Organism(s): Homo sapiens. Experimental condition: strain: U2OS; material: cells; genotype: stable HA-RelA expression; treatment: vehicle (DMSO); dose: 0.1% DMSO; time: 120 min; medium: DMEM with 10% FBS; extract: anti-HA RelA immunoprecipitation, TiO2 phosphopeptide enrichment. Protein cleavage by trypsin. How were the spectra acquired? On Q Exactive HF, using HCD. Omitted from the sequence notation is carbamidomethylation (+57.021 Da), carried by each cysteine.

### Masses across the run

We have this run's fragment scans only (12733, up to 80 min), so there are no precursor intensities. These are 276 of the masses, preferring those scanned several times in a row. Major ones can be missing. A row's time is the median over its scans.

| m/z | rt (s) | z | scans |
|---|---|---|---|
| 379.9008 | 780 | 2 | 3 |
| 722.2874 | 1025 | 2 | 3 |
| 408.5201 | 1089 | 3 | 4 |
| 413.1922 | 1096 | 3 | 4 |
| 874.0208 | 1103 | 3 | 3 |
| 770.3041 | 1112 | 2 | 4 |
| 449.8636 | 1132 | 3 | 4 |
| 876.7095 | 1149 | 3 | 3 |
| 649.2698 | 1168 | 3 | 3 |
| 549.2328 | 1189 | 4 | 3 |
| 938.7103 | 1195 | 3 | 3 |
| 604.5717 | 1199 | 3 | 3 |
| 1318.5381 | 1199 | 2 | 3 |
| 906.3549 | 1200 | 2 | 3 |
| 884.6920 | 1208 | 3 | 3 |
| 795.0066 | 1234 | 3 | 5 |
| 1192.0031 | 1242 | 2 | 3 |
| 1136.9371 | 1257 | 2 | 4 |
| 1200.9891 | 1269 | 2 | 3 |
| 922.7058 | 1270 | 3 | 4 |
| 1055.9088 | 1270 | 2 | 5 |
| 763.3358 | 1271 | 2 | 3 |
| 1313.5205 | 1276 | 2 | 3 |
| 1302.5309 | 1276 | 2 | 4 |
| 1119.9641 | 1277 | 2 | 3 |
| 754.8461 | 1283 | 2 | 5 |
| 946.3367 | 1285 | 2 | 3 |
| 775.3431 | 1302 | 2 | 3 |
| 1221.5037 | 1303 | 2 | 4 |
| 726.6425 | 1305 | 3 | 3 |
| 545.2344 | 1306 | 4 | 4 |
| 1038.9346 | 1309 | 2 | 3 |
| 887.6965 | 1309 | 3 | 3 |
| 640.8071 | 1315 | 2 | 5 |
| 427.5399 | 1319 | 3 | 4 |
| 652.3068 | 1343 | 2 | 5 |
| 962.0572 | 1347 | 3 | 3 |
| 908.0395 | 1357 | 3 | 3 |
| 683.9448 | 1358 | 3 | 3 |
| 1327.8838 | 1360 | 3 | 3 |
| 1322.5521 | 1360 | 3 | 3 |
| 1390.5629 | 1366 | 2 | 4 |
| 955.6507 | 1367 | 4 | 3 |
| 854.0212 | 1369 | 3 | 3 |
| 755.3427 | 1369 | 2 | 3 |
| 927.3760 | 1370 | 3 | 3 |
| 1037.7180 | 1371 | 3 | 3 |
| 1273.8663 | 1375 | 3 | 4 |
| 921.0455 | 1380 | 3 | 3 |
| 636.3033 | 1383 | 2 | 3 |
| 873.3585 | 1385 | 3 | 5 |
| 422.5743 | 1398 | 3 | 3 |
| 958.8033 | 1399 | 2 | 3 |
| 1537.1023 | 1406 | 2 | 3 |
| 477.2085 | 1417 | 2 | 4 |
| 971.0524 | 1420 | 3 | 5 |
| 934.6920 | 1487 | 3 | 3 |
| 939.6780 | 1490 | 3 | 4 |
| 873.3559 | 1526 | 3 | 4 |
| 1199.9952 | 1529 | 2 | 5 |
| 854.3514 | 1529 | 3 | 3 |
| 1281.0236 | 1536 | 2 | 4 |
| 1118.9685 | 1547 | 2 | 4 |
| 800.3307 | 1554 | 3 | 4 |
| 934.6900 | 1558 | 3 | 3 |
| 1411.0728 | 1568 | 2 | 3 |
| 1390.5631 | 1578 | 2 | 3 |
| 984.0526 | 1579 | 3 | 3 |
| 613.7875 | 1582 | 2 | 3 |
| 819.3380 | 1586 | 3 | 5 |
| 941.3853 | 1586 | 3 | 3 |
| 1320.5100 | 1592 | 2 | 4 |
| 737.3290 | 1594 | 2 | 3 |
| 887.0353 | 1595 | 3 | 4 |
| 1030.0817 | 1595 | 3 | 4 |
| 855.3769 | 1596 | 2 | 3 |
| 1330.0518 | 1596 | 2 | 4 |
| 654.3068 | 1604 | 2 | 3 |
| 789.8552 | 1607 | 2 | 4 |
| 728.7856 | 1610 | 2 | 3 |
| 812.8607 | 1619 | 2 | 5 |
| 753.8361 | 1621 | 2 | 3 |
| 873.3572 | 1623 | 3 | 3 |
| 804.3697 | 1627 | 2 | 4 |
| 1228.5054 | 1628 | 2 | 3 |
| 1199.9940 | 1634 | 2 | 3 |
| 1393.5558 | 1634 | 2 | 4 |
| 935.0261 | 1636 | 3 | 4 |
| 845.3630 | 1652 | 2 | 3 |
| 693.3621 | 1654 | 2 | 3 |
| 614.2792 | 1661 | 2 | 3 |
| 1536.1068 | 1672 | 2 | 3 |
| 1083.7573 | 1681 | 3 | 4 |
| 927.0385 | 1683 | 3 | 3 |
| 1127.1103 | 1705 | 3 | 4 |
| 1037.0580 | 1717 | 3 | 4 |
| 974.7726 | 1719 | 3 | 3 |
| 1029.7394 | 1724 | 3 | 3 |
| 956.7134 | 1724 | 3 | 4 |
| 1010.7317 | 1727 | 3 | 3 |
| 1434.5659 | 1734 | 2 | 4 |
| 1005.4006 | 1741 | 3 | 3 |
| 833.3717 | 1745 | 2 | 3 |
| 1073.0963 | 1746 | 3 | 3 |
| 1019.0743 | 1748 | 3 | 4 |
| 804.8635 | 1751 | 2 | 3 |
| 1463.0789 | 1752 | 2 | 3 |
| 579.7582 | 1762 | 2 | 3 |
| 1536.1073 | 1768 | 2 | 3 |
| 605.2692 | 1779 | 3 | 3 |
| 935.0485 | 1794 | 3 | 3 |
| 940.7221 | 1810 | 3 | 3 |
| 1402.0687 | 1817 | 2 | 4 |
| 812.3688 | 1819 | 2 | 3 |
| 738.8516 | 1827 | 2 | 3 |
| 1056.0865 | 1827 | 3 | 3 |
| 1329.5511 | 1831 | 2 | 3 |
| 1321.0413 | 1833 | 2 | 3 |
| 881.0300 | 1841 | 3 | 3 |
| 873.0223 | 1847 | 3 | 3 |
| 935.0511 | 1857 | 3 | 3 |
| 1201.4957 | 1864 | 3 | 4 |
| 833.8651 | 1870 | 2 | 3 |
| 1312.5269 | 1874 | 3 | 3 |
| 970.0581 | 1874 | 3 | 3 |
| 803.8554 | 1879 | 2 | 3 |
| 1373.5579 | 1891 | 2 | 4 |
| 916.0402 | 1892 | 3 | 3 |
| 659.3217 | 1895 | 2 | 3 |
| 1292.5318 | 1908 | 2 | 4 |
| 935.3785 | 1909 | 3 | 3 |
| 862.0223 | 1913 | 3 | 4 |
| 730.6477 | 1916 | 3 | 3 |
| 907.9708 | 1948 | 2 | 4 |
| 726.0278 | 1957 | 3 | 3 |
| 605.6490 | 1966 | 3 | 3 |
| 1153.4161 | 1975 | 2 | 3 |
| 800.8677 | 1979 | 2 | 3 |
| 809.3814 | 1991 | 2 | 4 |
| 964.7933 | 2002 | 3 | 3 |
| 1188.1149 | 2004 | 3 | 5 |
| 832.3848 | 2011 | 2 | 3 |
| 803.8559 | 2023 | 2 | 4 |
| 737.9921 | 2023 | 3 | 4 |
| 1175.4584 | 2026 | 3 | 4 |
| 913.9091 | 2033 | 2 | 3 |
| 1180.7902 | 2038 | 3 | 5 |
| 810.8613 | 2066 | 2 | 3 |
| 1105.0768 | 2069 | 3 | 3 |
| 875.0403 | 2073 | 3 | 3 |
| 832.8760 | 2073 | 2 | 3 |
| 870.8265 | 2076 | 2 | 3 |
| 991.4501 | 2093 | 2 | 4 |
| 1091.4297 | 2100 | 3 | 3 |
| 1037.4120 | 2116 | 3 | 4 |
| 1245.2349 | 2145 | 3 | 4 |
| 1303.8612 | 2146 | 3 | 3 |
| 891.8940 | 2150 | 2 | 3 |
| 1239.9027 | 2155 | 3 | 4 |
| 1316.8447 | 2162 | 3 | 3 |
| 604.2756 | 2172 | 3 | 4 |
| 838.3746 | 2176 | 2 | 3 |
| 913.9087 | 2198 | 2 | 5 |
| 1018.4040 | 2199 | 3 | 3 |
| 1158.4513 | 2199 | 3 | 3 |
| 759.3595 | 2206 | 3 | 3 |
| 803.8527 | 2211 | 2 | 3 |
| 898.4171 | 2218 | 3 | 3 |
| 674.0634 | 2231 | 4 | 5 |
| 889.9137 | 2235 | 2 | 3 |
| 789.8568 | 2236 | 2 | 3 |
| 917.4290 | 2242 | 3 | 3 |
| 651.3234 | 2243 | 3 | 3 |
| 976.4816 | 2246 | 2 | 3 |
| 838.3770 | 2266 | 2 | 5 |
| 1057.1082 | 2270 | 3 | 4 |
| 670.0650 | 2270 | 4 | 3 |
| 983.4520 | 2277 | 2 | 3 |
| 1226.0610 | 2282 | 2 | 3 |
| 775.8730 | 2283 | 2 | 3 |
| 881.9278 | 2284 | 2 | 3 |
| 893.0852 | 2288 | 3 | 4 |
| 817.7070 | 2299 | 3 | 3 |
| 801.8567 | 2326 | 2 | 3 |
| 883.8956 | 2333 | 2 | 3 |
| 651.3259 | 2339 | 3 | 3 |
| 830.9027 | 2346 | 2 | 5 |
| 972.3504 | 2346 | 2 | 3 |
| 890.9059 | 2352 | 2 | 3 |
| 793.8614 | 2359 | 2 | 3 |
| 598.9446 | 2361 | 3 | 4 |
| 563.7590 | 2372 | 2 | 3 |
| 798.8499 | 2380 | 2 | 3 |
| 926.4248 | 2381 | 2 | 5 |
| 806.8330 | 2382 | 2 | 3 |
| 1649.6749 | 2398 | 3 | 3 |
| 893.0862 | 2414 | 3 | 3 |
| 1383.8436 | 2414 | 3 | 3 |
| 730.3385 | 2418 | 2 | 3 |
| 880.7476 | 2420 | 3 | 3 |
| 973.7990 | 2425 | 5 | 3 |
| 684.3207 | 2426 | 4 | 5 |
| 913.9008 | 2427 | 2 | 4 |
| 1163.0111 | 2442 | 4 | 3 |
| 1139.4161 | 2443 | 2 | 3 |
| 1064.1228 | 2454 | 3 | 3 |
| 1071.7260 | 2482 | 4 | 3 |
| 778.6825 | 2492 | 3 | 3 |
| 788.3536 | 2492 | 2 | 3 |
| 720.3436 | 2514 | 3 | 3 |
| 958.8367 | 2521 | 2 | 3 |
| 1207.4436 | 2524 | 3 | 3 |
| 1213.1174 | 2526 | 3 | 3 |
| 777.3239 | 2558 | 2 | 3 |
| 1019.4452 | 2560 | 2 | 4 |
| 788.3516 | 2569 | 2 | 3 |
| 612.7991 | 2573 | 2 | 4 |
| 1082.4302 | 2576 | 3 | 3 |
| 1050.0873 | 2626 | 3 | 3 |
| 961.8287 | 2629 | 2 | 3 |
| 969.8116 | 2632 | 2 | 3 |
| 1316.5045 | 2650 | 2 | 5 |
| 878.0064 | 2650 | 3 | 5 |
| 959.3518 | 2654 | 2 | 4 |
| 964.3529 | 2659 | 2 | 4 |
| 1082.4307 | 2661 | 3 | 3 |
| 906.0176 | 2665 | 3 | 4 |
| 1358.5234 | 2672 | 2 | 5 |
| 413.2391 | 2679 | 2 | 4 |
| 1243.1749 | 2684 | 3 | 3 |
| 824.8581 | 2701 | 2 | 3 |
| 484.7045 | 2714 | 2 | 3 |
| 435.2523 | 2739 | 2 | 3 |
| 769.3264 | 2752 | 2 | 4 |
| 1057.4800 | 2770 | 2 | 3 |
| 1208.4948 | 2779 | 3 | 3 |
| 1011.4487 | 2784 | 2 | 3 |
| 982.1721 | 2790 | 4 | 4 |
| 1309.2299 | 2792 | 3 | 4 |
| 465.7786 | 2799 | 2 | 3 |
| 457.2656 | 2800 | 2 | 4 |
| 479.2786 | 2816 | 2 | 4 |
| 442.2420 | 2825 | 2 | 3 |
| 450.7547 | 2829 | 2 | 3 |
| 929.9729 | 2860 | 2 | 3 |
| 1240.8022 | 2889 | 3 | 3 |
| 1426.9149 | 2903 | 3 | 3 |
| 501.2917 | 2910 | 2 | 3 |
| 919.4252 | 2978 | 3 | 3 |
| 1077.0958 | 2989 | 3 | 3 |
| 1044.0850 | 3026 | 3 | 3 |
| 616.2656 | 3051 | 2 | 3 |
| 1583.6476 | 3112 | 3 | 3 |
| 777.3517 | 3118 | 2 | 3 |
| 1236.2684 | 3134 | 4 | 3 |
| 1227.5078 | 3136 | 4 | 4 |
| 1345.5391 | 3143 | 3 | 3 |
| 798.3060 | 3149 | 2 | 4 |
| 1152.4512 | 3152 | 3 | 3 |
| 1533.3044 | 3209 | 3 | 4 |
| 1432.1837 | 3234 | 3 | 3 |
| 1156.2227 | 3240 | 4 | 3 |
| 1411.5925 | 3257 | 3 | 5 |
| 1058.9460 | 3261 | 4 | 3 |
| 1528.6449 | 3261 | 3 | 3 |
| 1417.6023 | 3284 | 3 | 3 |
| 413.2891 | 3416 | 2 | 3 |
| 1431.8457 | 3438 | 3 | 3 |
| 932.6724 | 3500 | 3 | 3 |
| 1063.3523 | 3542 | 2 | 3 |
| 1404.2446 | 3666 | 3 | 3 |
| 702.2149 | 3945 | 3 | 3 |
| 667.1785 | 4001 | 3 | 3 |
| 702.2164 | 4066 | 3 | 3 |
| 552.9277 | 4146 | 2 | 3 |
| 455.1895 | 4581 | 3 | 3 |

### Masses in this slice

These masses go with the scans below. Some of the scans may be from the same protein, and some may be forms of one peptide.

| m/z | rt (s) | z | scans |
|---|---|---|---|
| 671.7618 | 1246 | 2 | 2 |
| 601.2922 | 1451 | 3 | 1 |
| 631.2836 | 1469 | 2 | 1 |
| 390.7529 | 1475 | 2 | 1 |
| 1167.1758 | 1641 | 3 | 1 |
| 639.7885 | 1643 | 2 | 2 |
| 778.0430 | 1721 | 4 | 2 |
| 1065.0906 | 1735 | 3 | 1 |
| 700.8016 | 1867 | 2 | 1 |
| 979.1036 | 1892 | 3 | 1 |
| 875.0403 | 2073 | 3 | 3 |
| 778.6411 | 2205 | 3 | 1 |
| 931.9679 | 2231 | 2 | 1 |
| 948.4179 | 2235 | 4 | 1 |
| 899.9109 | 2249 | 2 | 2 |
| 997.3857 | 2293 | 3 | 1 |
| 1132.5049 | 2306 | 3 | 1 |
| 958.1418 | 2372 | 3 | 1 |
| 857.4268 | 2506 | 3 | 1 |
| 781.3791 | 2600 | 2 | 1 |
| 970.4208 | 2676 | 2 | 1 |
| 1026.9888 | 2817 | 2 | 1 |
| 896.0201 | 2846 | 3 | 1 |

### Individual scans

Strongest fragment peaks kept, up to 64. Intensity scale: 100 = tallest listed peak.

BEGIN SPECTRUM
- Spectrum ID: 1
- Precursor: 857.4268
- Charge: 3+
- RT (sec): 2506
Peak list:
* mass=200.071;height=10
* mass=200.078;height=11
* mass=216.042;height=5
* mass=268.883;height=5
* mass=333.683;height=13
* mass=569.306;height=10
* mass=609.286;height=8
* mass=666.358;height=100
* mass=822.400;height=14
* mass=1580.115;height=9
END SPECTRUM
Explained peaks: y5 = 569.306, y6 = 666.358, y6++ = 333.683, y11-H2O++ = 609.286, immonium Y(ph) = 216.042
Candidates, best first:
1. VLPPEVADGGVVDSGVY[Phospho]AVPPPAER (0.45)
2. VLPPEVADGGVVDS[Phospho]GVYAVPPPAER (0.15)
3. none of these (0.40)

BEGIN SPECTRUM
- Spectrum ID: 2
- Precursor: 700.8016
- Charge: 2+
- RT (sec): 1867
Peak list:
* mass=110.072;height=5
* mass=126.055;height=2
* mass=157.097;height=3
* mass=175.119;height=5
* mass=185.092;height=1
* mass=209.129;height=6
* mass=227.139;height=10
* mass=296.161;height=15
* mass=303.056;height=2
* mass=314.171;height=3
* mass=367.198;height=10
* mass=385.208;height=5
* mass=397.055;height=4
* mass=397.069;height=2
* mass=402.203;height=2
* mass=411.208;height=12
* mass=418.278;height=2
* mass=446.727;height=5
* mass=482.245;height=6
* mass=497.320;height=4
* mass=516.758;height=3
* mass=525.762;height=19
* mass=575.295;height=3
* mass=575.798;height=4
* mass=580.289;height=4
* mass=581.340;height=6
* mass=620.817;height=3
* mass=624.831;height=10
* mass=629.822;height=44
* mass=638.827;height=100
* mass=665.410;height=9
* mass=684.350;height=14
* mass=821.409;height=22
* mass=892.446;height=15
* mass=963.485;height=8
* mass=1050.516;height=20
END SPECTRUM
Explained peaks: no assignments
Candidates, best first: unknown

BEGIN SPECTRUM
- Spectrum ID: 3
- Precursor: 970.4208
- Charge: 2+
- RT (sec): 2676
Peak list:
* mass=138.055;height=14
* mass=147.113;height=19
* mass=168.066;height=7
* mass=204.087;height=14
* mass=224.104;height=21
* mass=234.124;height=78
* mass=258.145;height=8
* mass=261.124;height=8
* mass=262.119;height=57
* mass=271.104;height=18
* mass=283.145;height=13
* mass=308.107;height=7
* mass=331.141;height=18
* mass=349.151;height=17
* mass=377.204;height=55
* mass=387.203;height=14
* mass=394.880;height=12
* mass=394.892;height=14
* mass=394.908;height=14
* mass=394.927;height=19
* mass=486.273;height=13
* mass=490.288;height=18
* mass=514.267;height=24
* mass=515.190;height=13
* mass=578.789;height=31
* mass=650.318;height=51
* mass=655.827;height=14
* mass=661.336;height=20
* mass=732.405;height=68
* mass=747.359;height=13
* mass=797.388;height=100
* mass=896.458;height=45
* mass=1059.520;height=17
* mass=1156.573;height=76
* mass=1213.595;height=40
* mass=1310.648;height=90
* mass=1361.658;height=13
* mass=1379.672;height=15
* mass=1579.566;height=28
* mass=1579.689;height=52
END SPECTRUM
Explained peaks: y1 = 147.113, y3 = 377.204, y4 = 490.288, y5 = 650.318, y6 = 797.388, y7 = 896.458, y8 = 1059.520, y9 = 1156.573, y9++ = 578.789, y10 = 1213.595, y11 = 1310.648, y11++ = 655.827, b2 = 262.119, b3 = 349.151, y2-H2O = 258.145, y12-H3PO4 = 1379.672, y13-H3PO4++ = 747.359, b3-H2O = 331.141, a2 = 234.124, int PY = 261.124, int FC = 308.107, int PGPYV = 514.267, int PGPYVF = 661.336
Candidates, best first:
1. NFSNS[Phospho]PGPYVFCITEK (0.99)

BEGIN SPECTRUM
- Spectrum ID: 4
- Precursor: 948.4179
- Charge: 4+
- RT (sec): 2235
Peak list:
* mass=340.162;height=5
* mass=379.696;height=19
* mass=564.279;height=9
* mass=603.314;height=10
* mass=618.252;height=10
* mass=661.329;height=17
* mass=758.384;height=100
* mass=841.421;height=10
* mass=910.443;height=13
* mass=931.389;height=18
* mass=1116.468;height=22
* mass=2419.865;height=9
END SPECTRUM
Explained peaks: y4 = 564.279, y5 = 661.329, y6 = 758.384, y6++ = 379.696, b4 = 340.162, b10 = 931.389, b12 = 1116.468, y7-H3PO4 = 841.421, int PSAAYL = 603.314, int PGNAYD = 618.252
Candidates, best first:
1. GQPGNAYDGAGQPSAAYLSM[Oxidation]SQGAVANANST[Phospho]PPPYER (0.45)
2. GQPGNAYDGAGQPSAAYLSM[Oxidation]SQGAVANANS[Phospho]TPPPYER (0.05)
3. none of these (0.50)

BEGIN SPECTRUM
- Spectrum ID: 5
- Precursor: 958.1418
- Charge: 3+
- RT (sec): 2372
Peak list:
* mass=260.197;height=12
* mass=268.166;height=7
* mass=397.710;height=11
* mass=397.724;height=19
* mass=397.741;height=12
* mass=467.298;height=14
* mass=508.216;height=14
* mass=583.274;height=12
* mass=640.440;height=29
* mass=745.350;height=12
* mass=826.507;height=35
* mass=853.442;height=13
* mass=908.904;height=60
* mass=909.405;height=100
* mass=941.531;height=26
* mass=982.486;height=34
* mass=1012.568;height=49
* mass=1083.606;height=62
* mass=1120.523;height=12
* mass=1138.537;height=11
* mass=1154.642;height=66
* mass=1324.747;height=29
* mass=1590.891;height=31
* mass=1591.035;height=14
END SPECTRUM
Explained peaks: y2 = 260.197, y6 = 640.440, y8 = 826.507, y9 = 941.531, y10 = 1012.568, y11 = 1083.606, y12 = 1154.642, y14 = 1324.747, b5 = 467.298, b9 = 853.442, b10 = 982.486, b12-H3PO4 = 1138.537, int PAV = 268.166, int PAVEAD = 583.274
Candidates, best first:
1. KAPAVEADAESS[Phospho]PSQGLAAADGEGPLLLK (0.60)
2. KAPAVEADAES[Phospho]SPSQGLAAADGEGPLLLK (0.20)
3. KAPAVEADAESSPS[Phospho]QGLAAADGEGPLLLK (0.05)

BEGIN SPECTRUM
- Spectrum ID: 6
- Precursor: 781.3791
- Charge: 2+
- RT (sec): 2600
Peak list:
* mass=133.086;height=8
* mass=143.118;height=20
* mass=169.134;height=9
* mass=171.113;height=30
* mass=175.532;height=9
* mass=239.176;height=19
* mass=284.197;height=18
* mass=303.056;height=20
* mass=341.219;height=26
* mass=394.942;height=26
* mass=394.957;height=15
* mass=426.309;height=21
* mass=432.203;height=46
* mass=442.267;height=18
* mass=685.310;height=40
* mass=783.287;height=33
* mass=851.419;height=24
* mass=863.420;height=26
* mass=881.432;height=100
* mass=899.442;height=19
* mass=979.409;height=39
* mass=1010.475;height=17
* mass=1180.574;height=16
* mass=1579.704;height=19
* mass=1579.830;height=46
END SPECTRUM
Explained peaks: y3 = 432.203, y6 = 783.287, y8 = 979.409, b2 = 171.113, b3 = 284.197, b4 = 341.219, y6-H3PO4 = 685.310, y8-H3PO4 = 881.432, y9-H3PO4 = 1010.475, y11-H3PO4 = 1180.574, a2 = 143.118
Candidates, best first:
1. GLLGLEPVPSS[Phospho]PCR (0.80)
2. GLLGLEPVPS[Phospho]SPCR (0.15)

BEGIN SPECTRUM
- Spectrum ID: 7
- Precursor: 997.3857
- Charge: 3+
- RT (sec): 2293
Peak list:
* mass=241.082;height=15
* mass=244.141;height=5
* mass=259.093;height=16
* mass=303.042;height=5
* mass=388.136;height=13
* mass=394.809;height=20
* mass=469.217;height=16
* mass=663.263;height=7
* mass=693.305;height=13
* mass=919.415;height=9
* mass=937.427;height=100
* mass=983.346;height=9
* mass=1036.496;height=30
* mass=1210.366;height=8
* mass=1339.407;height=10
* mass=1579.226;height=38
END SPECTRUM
Explained peaks: y6 = 693.305, y8 = 937.427, y8++ = 469.217, y9 = 1036.496, b2 = 244.141, b10 = 1210.366, b11 = 1339.407, y8-H2O = 919.415, b9-H3PO4 = 983.346, int EE-H2O = 241.082, int EE = 259.093, int EEE = 388.136, int PFSSDE = 663.263
Candidates, best first:
1. RSS[Phospho]TS[Phospho]GDTEEEEEEEVVPFSSDEQK (0.20)
2. RSS[Phospho]T[Phospho]SGDTEEEEEEEVVPFSSDEQK (0.10)
3. RSS[Phospho]TSGDT[Phospho]EEEEEEEVVPFSSDEQK (0.10)
4. RSST[Phospho]S[Phospho]GDTEEEEEEEVVPFSSDEQK (0.10)
5. none of these (0.50)

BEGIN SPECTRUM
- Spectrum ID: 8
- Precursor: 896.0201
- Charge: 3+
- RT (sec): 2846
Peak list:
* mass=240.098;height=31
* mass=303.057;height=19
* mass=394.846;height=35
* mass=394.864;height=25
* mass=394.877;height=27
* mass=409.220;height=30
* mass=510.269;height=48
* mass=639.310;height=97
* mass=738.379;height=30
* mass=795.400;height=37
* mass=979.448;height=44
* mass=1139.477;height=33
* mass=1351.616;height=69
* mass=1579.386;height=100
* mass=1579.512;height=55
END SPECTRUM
Explained peaks: y3 = 409.220, y4 = 510.269, y5 = 639.310, y6 = 738.379, y7 = 795.400, b2 = 240.098, y9-H3PO4 = 979.448, y10-H3PO4 = 1139.477, b12-H3PO4 = 1351.616
Candidates, best first:
1. [Gln->pyro-Glu]-QQIDELRDS[Phospho]DSVCDS[Phospho]GVETSFR (0.45)
2. [Gln->pyro-Glu]-QQIDELRDSDS[Phospho]VCDS[Phospho]GVETSFR (0.40)

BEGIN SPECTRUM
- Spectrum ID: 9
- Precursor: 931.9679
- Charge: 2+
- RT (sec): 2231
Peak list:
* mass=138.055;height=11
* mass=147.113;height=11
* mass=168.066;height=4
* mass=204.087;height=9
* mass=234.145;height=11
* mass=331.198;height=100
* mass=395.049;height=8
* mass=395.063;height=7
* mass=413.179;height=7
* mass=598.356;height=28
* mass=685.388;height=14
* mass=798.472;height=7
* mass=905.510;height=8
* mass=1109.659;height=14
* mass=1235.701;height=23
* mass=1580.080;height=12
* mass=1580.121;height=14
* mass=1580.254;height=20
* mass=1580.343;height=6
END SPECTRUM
Explained peaks: y1 = 147.113, y2 = 234.145, y3 = 331.198, y6 = 598.356, y7 = 685.388, y8 = 798.472, y11 = 1109.659, y13-H3PO4 = 1235.701, b5-H2O = 413.179
Candidates, best first:
1. GGTSQVGS[Phospho]PTLLSPAVPSK (0.90)

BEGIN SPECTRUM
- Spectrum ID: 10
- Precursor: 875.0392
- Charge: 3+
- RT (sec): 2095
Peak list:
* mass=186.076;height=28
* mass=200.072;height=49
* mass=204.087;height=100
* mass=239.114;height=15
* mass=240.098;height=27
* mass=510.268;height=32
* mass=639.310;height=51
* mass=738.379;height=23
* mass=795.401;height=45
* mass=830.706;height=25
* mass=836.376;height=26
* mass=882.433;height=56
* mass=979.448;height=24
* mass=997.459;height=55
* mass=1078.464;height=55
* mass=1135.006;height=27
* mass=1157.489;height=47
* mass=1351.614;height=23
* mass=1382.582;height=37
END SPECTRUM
Explained peaks: y4 = 510.268, y5 = 639.310, y6 = 738.379, y7 = 795.401, y8 = 882.433, y9 = 997.459, y10 = 1157.489, y9-H2O = 979.448, y19-H3PO4++ = 1078.464, y20-H3PO4++ = 1135.006, b2-H2O = 239.114, b2-NH3 = 240.098
Candidates, best first:
1. QQIDELRDS[Phospho]DSVCDSGVETSFR (0.45)
2. QQIDELRDSDS[Phospho]VCDSGVETSFR (0.45)

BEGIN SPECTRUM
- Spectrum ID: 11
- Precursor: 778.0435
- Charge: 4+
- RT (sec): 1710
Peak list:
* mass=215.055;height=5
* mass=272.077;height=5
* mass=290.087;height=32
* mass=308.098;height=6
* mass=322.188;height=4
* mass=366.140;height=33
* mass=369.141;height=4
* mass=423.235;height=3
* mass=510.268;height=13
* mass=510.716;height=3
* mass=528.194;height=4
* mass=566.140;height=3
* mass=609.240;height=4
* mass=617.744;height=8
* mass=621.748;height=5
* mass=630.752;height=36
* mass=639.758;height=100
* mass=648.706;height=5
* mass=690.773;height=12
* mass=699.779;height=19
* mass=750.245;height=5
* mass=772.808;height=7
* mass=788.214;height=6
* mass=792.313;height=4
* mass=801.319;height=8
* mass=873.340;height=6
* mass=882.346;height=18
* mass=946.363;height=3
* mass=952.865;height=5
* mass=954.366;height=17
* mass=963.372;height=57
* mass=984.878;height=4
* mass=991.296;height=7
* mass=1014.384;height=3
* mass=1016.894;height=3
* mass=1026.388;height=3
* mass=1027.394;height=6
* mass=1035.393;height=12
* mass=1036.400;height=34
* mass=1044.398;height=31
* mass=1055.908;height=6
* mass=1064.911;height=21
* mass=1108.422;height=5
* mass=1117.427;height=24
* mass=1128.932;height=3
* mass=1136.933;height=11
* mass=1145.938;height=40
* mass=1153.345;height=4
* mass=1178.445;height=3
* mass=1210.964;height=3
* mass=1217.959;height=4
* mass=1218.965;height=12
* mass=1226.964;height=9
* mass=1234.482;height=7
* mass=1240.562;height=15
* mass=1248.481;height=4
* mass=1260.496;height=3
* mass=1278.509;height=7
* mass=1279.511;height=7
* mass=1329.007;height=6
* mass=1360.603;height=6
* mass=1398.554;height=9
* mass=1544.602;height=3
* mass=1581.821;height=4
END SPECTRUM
Explained peaks: no assignments
Candidates, best first: no confident match

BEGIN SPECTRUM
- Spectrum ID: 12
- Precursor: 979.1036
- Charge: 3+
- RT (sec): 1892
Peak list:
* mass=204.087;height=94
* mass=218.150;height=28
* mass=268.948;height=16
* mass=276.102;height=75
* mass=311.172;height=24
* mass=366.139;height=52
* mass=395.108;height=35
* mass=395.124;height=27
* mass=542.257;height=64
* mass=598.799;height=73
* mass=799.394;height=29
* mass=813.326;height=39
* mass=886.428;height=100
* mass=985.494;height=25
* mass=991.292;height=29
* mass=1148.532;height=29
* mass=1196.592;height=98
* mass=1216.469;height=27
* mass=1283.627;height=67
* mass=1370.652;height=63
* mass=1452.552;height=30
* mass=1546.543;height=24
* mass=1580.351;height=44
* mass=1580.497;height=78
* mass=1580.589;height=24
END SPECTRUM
Explained peaks: y2 = 218.150, y7 = 799.394, y8 = 886.428, y9 = 985.494, y11 = 1196.592, y11++ = 598.799, y12 = 1283.627, y13 = 1370.652, b6 = 542.257, b14 = 1452.552, y22-H3PO4++ = 1148.532, int PNV = 311.172
Candidates, best first:
1. TPTGNAPS[Phospho]SESDIDISSPNVSHDESIAK (0.30)
2. TPTGNAPSS[Phospho]ESDIDISSPNVSHDESIAK (0.30)
3. TPTGNAPSSES[Phospho]DIDISSPNVSHDESIAK (0.30)

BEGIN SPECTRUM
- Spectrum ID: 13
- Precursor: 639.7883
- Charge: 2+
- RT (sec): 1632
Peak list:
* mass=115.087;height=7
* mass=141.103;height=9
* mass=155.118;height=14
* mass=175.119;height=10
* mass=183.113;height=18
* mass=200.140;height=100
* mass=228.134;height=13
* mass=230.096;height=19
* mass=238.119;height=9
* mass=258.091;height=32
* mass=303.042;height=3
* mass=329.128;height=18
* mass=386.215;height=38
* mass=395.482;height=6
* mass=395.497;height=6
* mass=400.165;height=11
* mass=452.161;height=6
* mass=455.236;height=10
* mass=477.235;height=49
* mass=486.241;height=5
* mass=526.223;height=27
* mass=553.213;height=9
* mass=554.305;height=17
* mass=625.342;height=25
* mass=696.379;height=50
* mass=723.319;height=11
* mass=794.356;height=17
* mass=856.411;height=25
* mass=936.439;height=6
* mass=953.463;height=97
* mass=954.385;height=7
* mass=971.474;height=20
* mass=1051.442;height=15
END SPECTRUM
Explained peaks: y1 = 175.119, y3 = 386.215, y4 = 553.213, y6 = 723.319, y7 = 794.356, y8 = 954.385, y9 = 1051.442, y9++ = 526.223, b2 = 228.134, y4-H3PO4 = 455.236, y5-H3PO4 = 554.305, y6-H3PO4 = 625.342, y7-H3PO4 = 696.379, y8-H3PO4 = 856.411, y9-H3PO4 = 953.463, y9-H3PO4++ = 477.235, a2 = 200.140, int PC-CO = 230.096, int PC = 258.091, int PCA = 329.128, int PCAA = 400.165
Candidates, best first:
1. NIPCAAVS[Phospho]PNR (0.99)

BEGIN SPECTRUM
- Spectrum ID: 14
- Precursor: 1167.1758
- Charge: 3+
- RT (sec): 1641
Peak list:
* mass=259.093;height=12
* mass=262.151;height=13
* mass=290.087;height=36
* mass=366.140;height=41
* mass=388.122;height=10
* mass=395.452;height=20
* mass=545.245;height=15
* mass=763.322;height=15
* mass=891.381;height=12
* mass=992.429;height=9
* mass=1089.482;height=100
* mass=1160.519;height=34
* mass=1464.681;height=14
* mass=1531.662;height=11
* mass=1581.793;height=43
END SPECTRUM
Explained peaks: y2 = 262.151, y6 = 763.322, y7 = 891.381, y8 = 992.429, y9 = 1089.482, y9++ = 545.245, y10 = 1160.519, y14 = 1531.662, b2 = 259.093
Candidates, best first:
1. EELAANNLNGENAQQENEGGEQAPTQNEEESR (0.90)

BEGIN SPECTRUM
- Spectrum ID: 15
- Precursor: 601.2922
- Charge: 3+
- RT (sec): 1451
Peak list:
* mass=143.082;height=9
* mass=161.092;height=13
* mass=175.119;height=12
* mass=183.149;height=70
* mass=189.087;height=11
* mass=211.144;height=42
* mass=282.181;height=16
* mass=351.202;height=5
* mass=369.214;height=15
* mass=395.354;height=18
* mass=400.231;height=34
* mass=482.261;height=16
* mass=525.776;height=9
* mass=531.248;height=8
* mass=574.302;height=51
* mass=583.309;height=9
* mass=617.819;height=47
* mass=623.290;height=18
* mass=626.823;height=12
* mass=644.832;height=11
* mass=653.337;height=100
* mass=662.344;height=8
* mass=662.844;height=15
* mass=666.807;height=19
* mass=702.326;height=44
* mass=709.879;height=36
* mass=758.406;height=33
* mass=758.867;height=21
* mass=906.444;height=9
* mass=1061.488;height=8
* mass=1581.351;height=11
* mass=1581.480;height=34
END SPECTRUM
Explained peaks: y1 = 175.119, y3 = 400.231, y9 = 1061.488, y9++ = 531.248, y11++ = 623.290, y12++ = 666.807, y13++ = 702.326, y14++ = 758.867, b2 = 189.087, y9-H3PO4++ = 482.261, y10-H3PO4++ = 525.776, y11-H3PO4++ = 574.302, y12-H3PO4++ = 617.819, y13-H3PO4++ = 653.337, y14-H3PO4++ = 709.879, y15-H3PO4++ = 758.406, a2 = 161.092, int PL-CO = 183.149, int PL = 211.144, int PLA = 282.181, int PLAS = 369.214
Candidates, best first:
1. STPLASPSPSPGRS[Phospho]PQR (0.65)
2. STPLASPSPS[Phospho]PGRSPQR (0.35)

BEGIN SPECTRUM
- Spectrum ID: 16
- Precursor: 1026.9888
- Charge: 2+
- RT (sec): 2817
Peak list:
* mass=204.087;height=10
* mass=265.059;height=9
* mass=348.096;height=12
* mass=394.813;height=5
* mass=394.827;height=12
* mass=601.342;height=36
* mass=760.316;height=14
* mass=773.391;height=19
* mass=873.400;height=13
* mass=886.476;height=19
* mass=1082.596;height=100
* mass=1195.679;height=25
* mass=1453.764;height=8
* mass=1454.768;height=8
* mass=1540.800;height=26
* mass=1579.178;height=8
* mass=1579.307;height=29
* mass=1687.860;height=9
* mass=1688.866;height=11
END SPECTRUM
Explained peaks: y5 = 601.342, y7 = 773.391, y8 = 886.476, y10 = 1082.596, y11 = 1195.679, y13 = 1453.764, y14 = 1540.800, y15 = 1687.860, b2 = 265.059, b3-H2O = 348.096, b7-H3PO4 = 760.316, b8-H3PO4 = 873.400, y13 M+1 = 1454.768, y15 M+1 = 1688.866
Candidates, best first:
1. S[Phospho]PTFSEELPVLGDGQQLR (0.98)

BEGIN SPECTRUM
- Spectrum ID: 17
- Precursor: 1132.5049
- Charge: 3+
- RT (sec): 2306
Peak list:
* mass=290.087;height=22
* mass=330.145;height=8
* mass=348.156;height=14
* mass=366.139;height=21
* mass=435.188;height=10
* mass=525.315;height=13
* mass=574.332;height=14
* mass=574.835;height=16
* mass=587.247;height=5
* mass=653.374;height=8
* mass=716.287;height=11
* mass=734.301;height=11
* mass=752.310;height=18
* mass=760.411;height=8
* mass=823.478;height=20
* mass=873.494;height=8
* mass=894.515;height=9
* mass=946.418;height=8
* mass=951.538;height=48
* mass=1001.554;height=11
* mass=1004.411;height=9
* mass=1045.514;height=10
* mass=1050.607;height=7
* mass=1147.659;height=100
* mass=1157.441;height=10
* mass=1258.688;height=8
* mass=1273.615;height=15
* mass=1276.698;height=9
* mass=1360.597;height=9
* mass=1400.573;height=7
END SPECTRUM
Explained peaks: y4 = 525.315, y5 = 653.374, y7 = 823.478, y8 = 894.515, y9 = 951.538, y10 = 1050.607, y11 = 1147.659, y11++ = 574.332, y12 = 1276.698, b3 = 348.156, b4 = 435.188, b7 = 752.310, y12-H2O = 1258.688, y20-NH3++ = 1045.514, y24-H3PO4++ = 1273.615, b3-H2O = 330.145, b7-H2O = 734.301, y11++ M+1 = 574.835
Candidates, best first:
1. SPYSSTEPLCS[Phospho]PSESDSDLEPVGAGIQHLQK (0.45)
2. SPYSSTEPLCSPSESDS[Phospho]DLEPVGAGIQHLQK (0.15)
3. SPYSSTEPLCSPSES[Phospho]DSDLEPVGAGIQHLQK (0.15)
4. SPYSSTEPLCSPS[Phospho]ESDSDLEPVGAGIQHLQK (0.10)

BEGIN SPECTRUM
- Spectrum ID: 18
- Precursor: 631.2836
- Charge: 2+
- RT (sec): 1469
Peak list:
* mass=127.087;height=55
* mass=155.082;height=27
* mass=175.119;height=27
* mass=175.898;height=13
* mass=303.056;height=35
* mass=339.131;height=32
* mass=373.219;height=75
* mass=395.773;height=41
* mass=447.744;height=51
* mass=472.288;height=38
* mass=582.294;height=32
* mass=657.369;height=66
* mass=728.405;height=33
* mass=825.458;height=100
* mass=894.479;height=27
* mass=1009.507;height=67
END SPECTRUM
Explained peaks: y1 = 175.119, y3 = 373.219, y4 = 472.288, y6 = 657.369, y7 = 728.405, y8 = 825.458, b2 = 155.082, y9-H3PO4 = 894.479, y9-H3PO4++ = 447.744, y10-H3PO4 = 1009.507, b4-H3PO4 = 339.131, a2 = 127.087, precursor-H3PO4++ = 582.294
Candidates, best first:
1. GPDS[Phospho]PAGQVPTR (0.99)

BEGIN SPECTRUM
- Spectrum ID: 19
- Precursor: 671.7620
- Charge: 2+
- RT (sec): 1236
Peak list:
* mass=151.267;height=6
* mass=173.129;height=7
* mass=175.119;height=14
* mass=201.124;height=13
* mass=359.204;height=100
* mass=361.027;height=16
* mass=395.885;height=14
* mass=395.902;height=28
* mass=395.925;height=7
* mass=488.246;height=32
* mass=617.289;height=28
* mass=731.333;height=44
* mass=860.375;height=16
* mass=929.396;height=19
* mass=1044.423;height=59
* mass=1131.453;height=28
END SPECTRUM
Explained peaks: y1 = 175.119, y3 = 359.204, y4 = 488.246, y5 = 617.289, y6 = 731.333, y7 = 860.375, b2 = 201.124, y8-H3PO4 = 929.396, y9-H3PO4 = 1044.423, y10-H3PO4 = 1131.453, a2 = 173.129
Candidates, best first:
1. LSDS[Phospho]ENEEPSR (0.99)

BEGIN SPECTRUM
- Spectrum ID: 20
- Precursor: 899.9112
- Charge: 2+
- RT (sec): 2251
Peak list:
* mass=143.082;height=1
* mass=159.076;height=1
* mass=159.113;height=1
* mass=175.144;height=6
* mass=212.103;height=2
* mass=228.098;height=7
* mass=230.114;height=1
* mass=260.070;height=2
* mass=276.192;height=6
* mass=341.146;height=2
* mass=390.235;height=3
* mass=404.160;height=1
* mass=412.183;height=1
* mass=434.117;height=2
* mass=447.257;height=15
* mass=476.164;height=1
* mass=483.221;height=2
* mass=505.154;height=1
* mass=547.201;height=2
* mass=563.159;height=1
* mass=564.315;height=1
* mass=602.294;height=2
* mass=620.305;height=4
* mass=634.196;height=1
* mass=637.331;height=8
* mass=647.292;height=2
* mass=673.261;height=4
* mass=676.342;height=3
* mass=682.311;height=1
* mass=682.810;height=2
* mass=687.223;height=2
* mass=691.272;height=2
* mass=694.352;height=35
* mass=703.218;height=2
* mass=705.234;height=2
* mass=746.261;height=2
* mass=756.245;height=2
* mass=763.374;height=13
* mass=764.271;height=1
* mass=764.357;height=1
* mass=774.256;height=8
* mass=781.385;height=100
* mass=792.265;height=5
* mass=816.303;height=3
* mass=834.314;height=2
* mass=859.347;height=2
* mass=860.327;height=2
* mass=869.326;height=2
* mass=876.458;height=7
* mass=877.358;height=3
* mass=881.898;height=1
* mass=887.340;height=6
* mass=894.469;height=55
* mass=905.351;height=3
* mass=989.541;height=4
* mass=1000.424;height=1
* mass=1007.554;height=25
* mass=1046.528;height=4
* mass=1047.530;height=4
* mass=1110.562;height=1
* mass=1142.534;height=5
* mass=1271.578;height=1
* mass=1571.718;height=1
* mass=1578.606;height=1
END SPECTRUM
Explained peaks: y6 = 781.385, y7 = 894.469, b7 = 834.314, b8 = 905.351, y6-H2O = 763.374, y6-NH3 = 764.357, y7-H2O = 876.458, b7-H2O = 816.303, b8-H2O = 887.340, b9-H2O = 1000.424, a8 = 877.358
Candidates, best first:
1. [Gln->pyro-Glu]-QGT[Phospho]EAQRALDEFRSK (0.60)
2. none of these (0.40)

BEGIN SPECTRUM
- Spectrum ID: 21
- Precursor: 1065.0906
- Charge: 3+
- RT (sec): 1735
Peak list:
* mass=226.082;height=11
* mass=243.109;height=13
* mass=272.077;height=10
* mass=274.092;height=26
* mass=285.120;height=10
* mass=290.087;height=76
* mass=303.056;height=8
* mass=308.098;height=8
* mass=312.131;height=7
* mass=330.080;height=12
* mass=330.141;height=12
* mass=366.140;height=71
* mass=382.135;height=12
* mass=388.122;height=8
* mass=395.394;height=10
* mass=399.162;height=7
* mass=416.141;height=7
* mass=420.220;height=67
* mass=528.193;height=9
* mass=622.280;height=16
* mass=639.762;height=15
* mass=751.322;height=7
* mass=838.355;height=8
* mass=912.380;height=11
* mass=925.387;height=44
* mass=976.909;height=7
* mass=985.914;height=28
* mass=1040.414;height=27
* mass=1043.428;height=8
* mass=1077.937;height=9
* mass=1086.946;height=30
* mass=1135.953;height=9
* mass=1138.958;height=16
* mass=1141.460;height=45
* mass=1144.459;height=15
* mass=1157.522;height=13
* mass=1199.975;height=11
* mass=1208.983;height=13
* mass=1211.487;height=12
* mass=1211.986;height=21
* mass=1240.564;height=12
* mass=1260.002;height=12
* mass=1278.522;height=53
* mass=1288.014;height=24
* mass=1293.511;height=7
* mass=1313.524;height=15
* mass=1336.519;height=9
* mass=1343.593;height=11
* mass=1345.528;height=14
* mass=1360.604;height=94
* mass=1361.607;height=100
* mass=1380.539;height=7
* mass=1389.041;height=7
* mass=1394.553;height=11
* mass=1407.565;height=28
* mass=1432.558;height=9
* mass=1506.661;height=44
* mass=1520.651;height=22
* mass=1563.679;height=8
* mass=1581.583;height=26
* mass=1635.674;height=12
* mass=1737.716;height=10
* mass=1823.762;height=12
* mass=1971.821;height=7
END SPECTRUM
Explained peaks: y4 = 420.220, y6 = 622.280, y7 = 751.322, y8 = 838.355, y9 = 925.387, y10 = 1040.414, y11 = 1141.460, y12 = 1278.522, y12++ = 639.762, y13 = 1407.565, y14 = 1520.651, y15 = 1635.674, y17 = 1823.762, y17++ = 912.380, y18++ = 985.914, y19++ = 1043.428, y20++ = 1086.946, y21++ = 1144.459, y22++ = 1208.983, y24++ = 1288.014, y25++ = 1345.528, y26++ = 1389.041, y27++ = 1432.558, b3 = 243.109, b4 = 330.141, y18-H2O++ = 976.909, y20-H2O++ = 1077.937, y21-NH3++ = 1135.953, y22-H2O++ = 1199.975, y25-H2O++ = 1336.519, y26-NH3++ = 1380.539, b3-NH3 = 226.082, b4-H2O = 312.131, b5-H2O = 399.162
Candidates, best first:
1. NAGSSSDGTEDSDFSTDLEHTDSSESDGTSR (0.99)

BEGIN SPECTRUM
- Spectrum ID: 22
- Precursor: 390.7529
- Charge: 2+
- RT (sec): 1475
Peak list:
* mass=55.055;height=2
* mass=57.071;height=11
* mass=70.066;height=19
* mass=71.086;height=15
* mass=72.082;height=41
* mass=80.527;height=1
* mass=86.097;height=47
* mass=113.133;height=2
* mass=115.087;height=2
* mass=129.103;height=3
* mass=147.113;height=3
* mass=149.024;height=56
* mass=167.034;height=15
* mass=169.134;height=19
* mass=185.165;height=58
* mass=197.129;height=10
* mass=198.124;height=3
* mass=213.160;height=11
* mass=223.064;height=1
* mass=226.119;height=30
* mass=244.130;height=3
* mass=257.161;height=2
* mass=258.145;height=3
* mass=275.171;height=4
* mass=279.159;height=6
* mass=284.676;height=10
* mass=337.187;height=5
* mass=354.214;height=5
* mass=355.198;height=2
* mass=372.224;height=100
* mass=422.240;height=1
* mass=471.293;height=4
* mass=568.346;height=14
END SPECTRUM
Explained peaks: y1 = 147.113, y2 = 275.171, y3 = 372.224, y4 = 471.293, y5 = 568.346, y5++ = 284.676, b2 = 213.160, y1-H2O = 129.103, y2-H2O = 257.161, y2-NH3 = 258.145, y3-H2O = 354.214, y3-NH3 = 355.198, a2 = 185.165, int PV-CO = 169.134, int PV = 197.129, int PQ-CO = 198.124, int PQ = 226.119, int PVPQ = 422.240, immonium P = 70.066, immonium V = 72.082, immonium L/I = 86.097
Candidates, best first:
1. VLPVPQK (0.90)

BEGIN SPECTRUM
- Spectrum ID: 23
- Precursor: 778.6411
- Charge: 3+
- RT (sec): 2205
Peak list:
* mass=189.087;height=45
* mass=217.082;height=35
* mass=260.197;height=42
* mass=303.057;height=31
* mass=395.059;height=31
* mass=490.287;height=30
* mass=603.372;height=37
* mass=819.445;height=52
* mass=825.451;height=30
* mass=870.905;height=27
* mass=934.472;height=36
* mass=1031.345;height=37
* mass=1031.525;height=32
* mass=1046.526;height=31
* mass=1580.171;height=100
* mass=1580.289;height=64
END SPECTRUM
Explained peaks: y2 = 260.197, y4 = 490.287, y5 = 603.372, y7 = 819.445, y8 = 934.472, y9 = 1031.525, b2 = 217.082, b9-H3PO4 = 1031.345, a2 = 189.087
Candidates, best first:
1. DTYS[Phospho]DRS[Phospho]GSSSPDSEITELK (0.15)
2. DTYS[Phospho]DRSGSSS[Phospho]PDSEITELK (0.10)
3. DTY[Phospho]SDRSGSSS[Phospho]PDSEITELK (0.10)
4. DTYS[Phospho]DRSGS[Phospho]SSPDSEITELK (0.10)
5. none of these (0.55)

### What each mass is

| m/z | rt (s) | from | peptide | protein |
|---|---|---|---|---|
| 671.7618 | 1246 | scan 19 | LSDS[Phospho]ENEEPSR | RNF169 |
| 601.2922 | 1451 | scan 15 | STPLASPSPSPGRS[Phospho]PQR (site uncertain) | AHCTF1 |
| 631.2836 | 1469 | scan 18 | GPDS[Phospho]PAGQVPTR | ZXDB (or a close relative) |
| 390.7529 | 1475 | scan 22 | VLPVPQK | CSN2 of Bos taurus, a contaminant |
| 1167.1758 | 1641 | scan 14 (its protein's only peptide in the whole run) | EELAANNLNGENAQQENEGGEQAPTQNEEESR | BEX4 (rests on one peptide) |
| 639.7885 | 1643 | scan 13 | NIPCAAVS[Phospho]PNR | KLF10 |
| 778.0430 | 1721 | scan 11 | unknown | - |
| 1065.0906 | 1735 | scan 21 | NAGSSSDGTEDSDFSTDLEHTDSSESDGTSR | KAT7 |
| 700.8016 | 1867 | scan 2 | unknown | - |
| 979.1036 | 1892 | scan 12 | TPTGNAPS[Phospho]SESDIDISSPNVSHDESIAK (site uncertain) | KAT7 |
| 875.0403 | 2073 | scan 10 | QQIDELRDS[Phospho]DSVCDSGVETSFR (site uncertain) | NFKB1 |
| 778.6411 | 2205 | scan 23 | DTYS[Phospho]DRS[Phospho]GSSSPDSEITELK (only a guess) | CTPS1, if the peptide is right |
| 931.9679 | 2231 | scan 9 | GGTSQVGS[Phospho]PTLLSPAVPSK | SLX4 |
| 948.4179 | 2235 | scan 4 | GQPGNAYDGAGQPSAAYLSM[Oxidation]SQGAVANANST[Phospho]PPPYER (only a guess) | RBM14, if the peptide is right |
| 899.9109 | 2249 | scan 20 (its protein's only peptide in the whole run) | [Gln->pyro-Glu]-QGT[Phospho]EAQRALDEFRSK (uncertain) | BFSP1, if the peptide is right (rests on one peptide) |
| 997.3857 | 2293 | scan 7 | RSS[Phospho]TS[Phospho]GDTEEEEEEEVVPFSSDEQK (only a guess) | ZNF185 (or a close relative), if the peptide is right |
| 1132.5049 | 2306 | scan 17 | SPYSSTEPLCS[Phospho]PSESDSDLEPVGAGIQHLQK (site uncertain) | PIMREG |
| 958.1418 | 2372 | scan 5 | KAPAVEADAESS[Phospho]PSQGLAAADGEGPLLLK (site uncertain) | DCAF12L1 |
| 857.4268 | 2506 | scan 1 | VLPPEVADGGVVDSGVY[Phospho]AVPPPAER (only a guess) | BCAR1, if the peptide is right |
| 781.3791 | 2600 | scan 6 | GLLGLEPVPSS[Phospho]PCR (site uncertain) | KLF11 |
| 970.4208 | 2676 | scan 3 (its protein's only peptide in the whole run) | NFSNS[Phospho]PGPYVFCITEK | ZBTB38 (rests on one peptide) |
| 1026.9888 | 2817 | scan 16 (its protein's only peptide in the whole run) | S[Phospho]PTFSEELPVLGDGQQLR | SPICE1 (rests on one peptide) |
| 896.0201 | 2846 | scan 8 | [Gln->pyro-Glu]-QQIDELRDS[Phospho]DSVCDS[Phospho]GVETSFR (site uncertain) | NFKB1 |

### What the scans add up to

- Scans 12 and 21: 2 peptides of Histone acetyltransferase KAT7 (KAT7, O95251). These scans cover residues 7-37 and 128-155 of its 611 residues.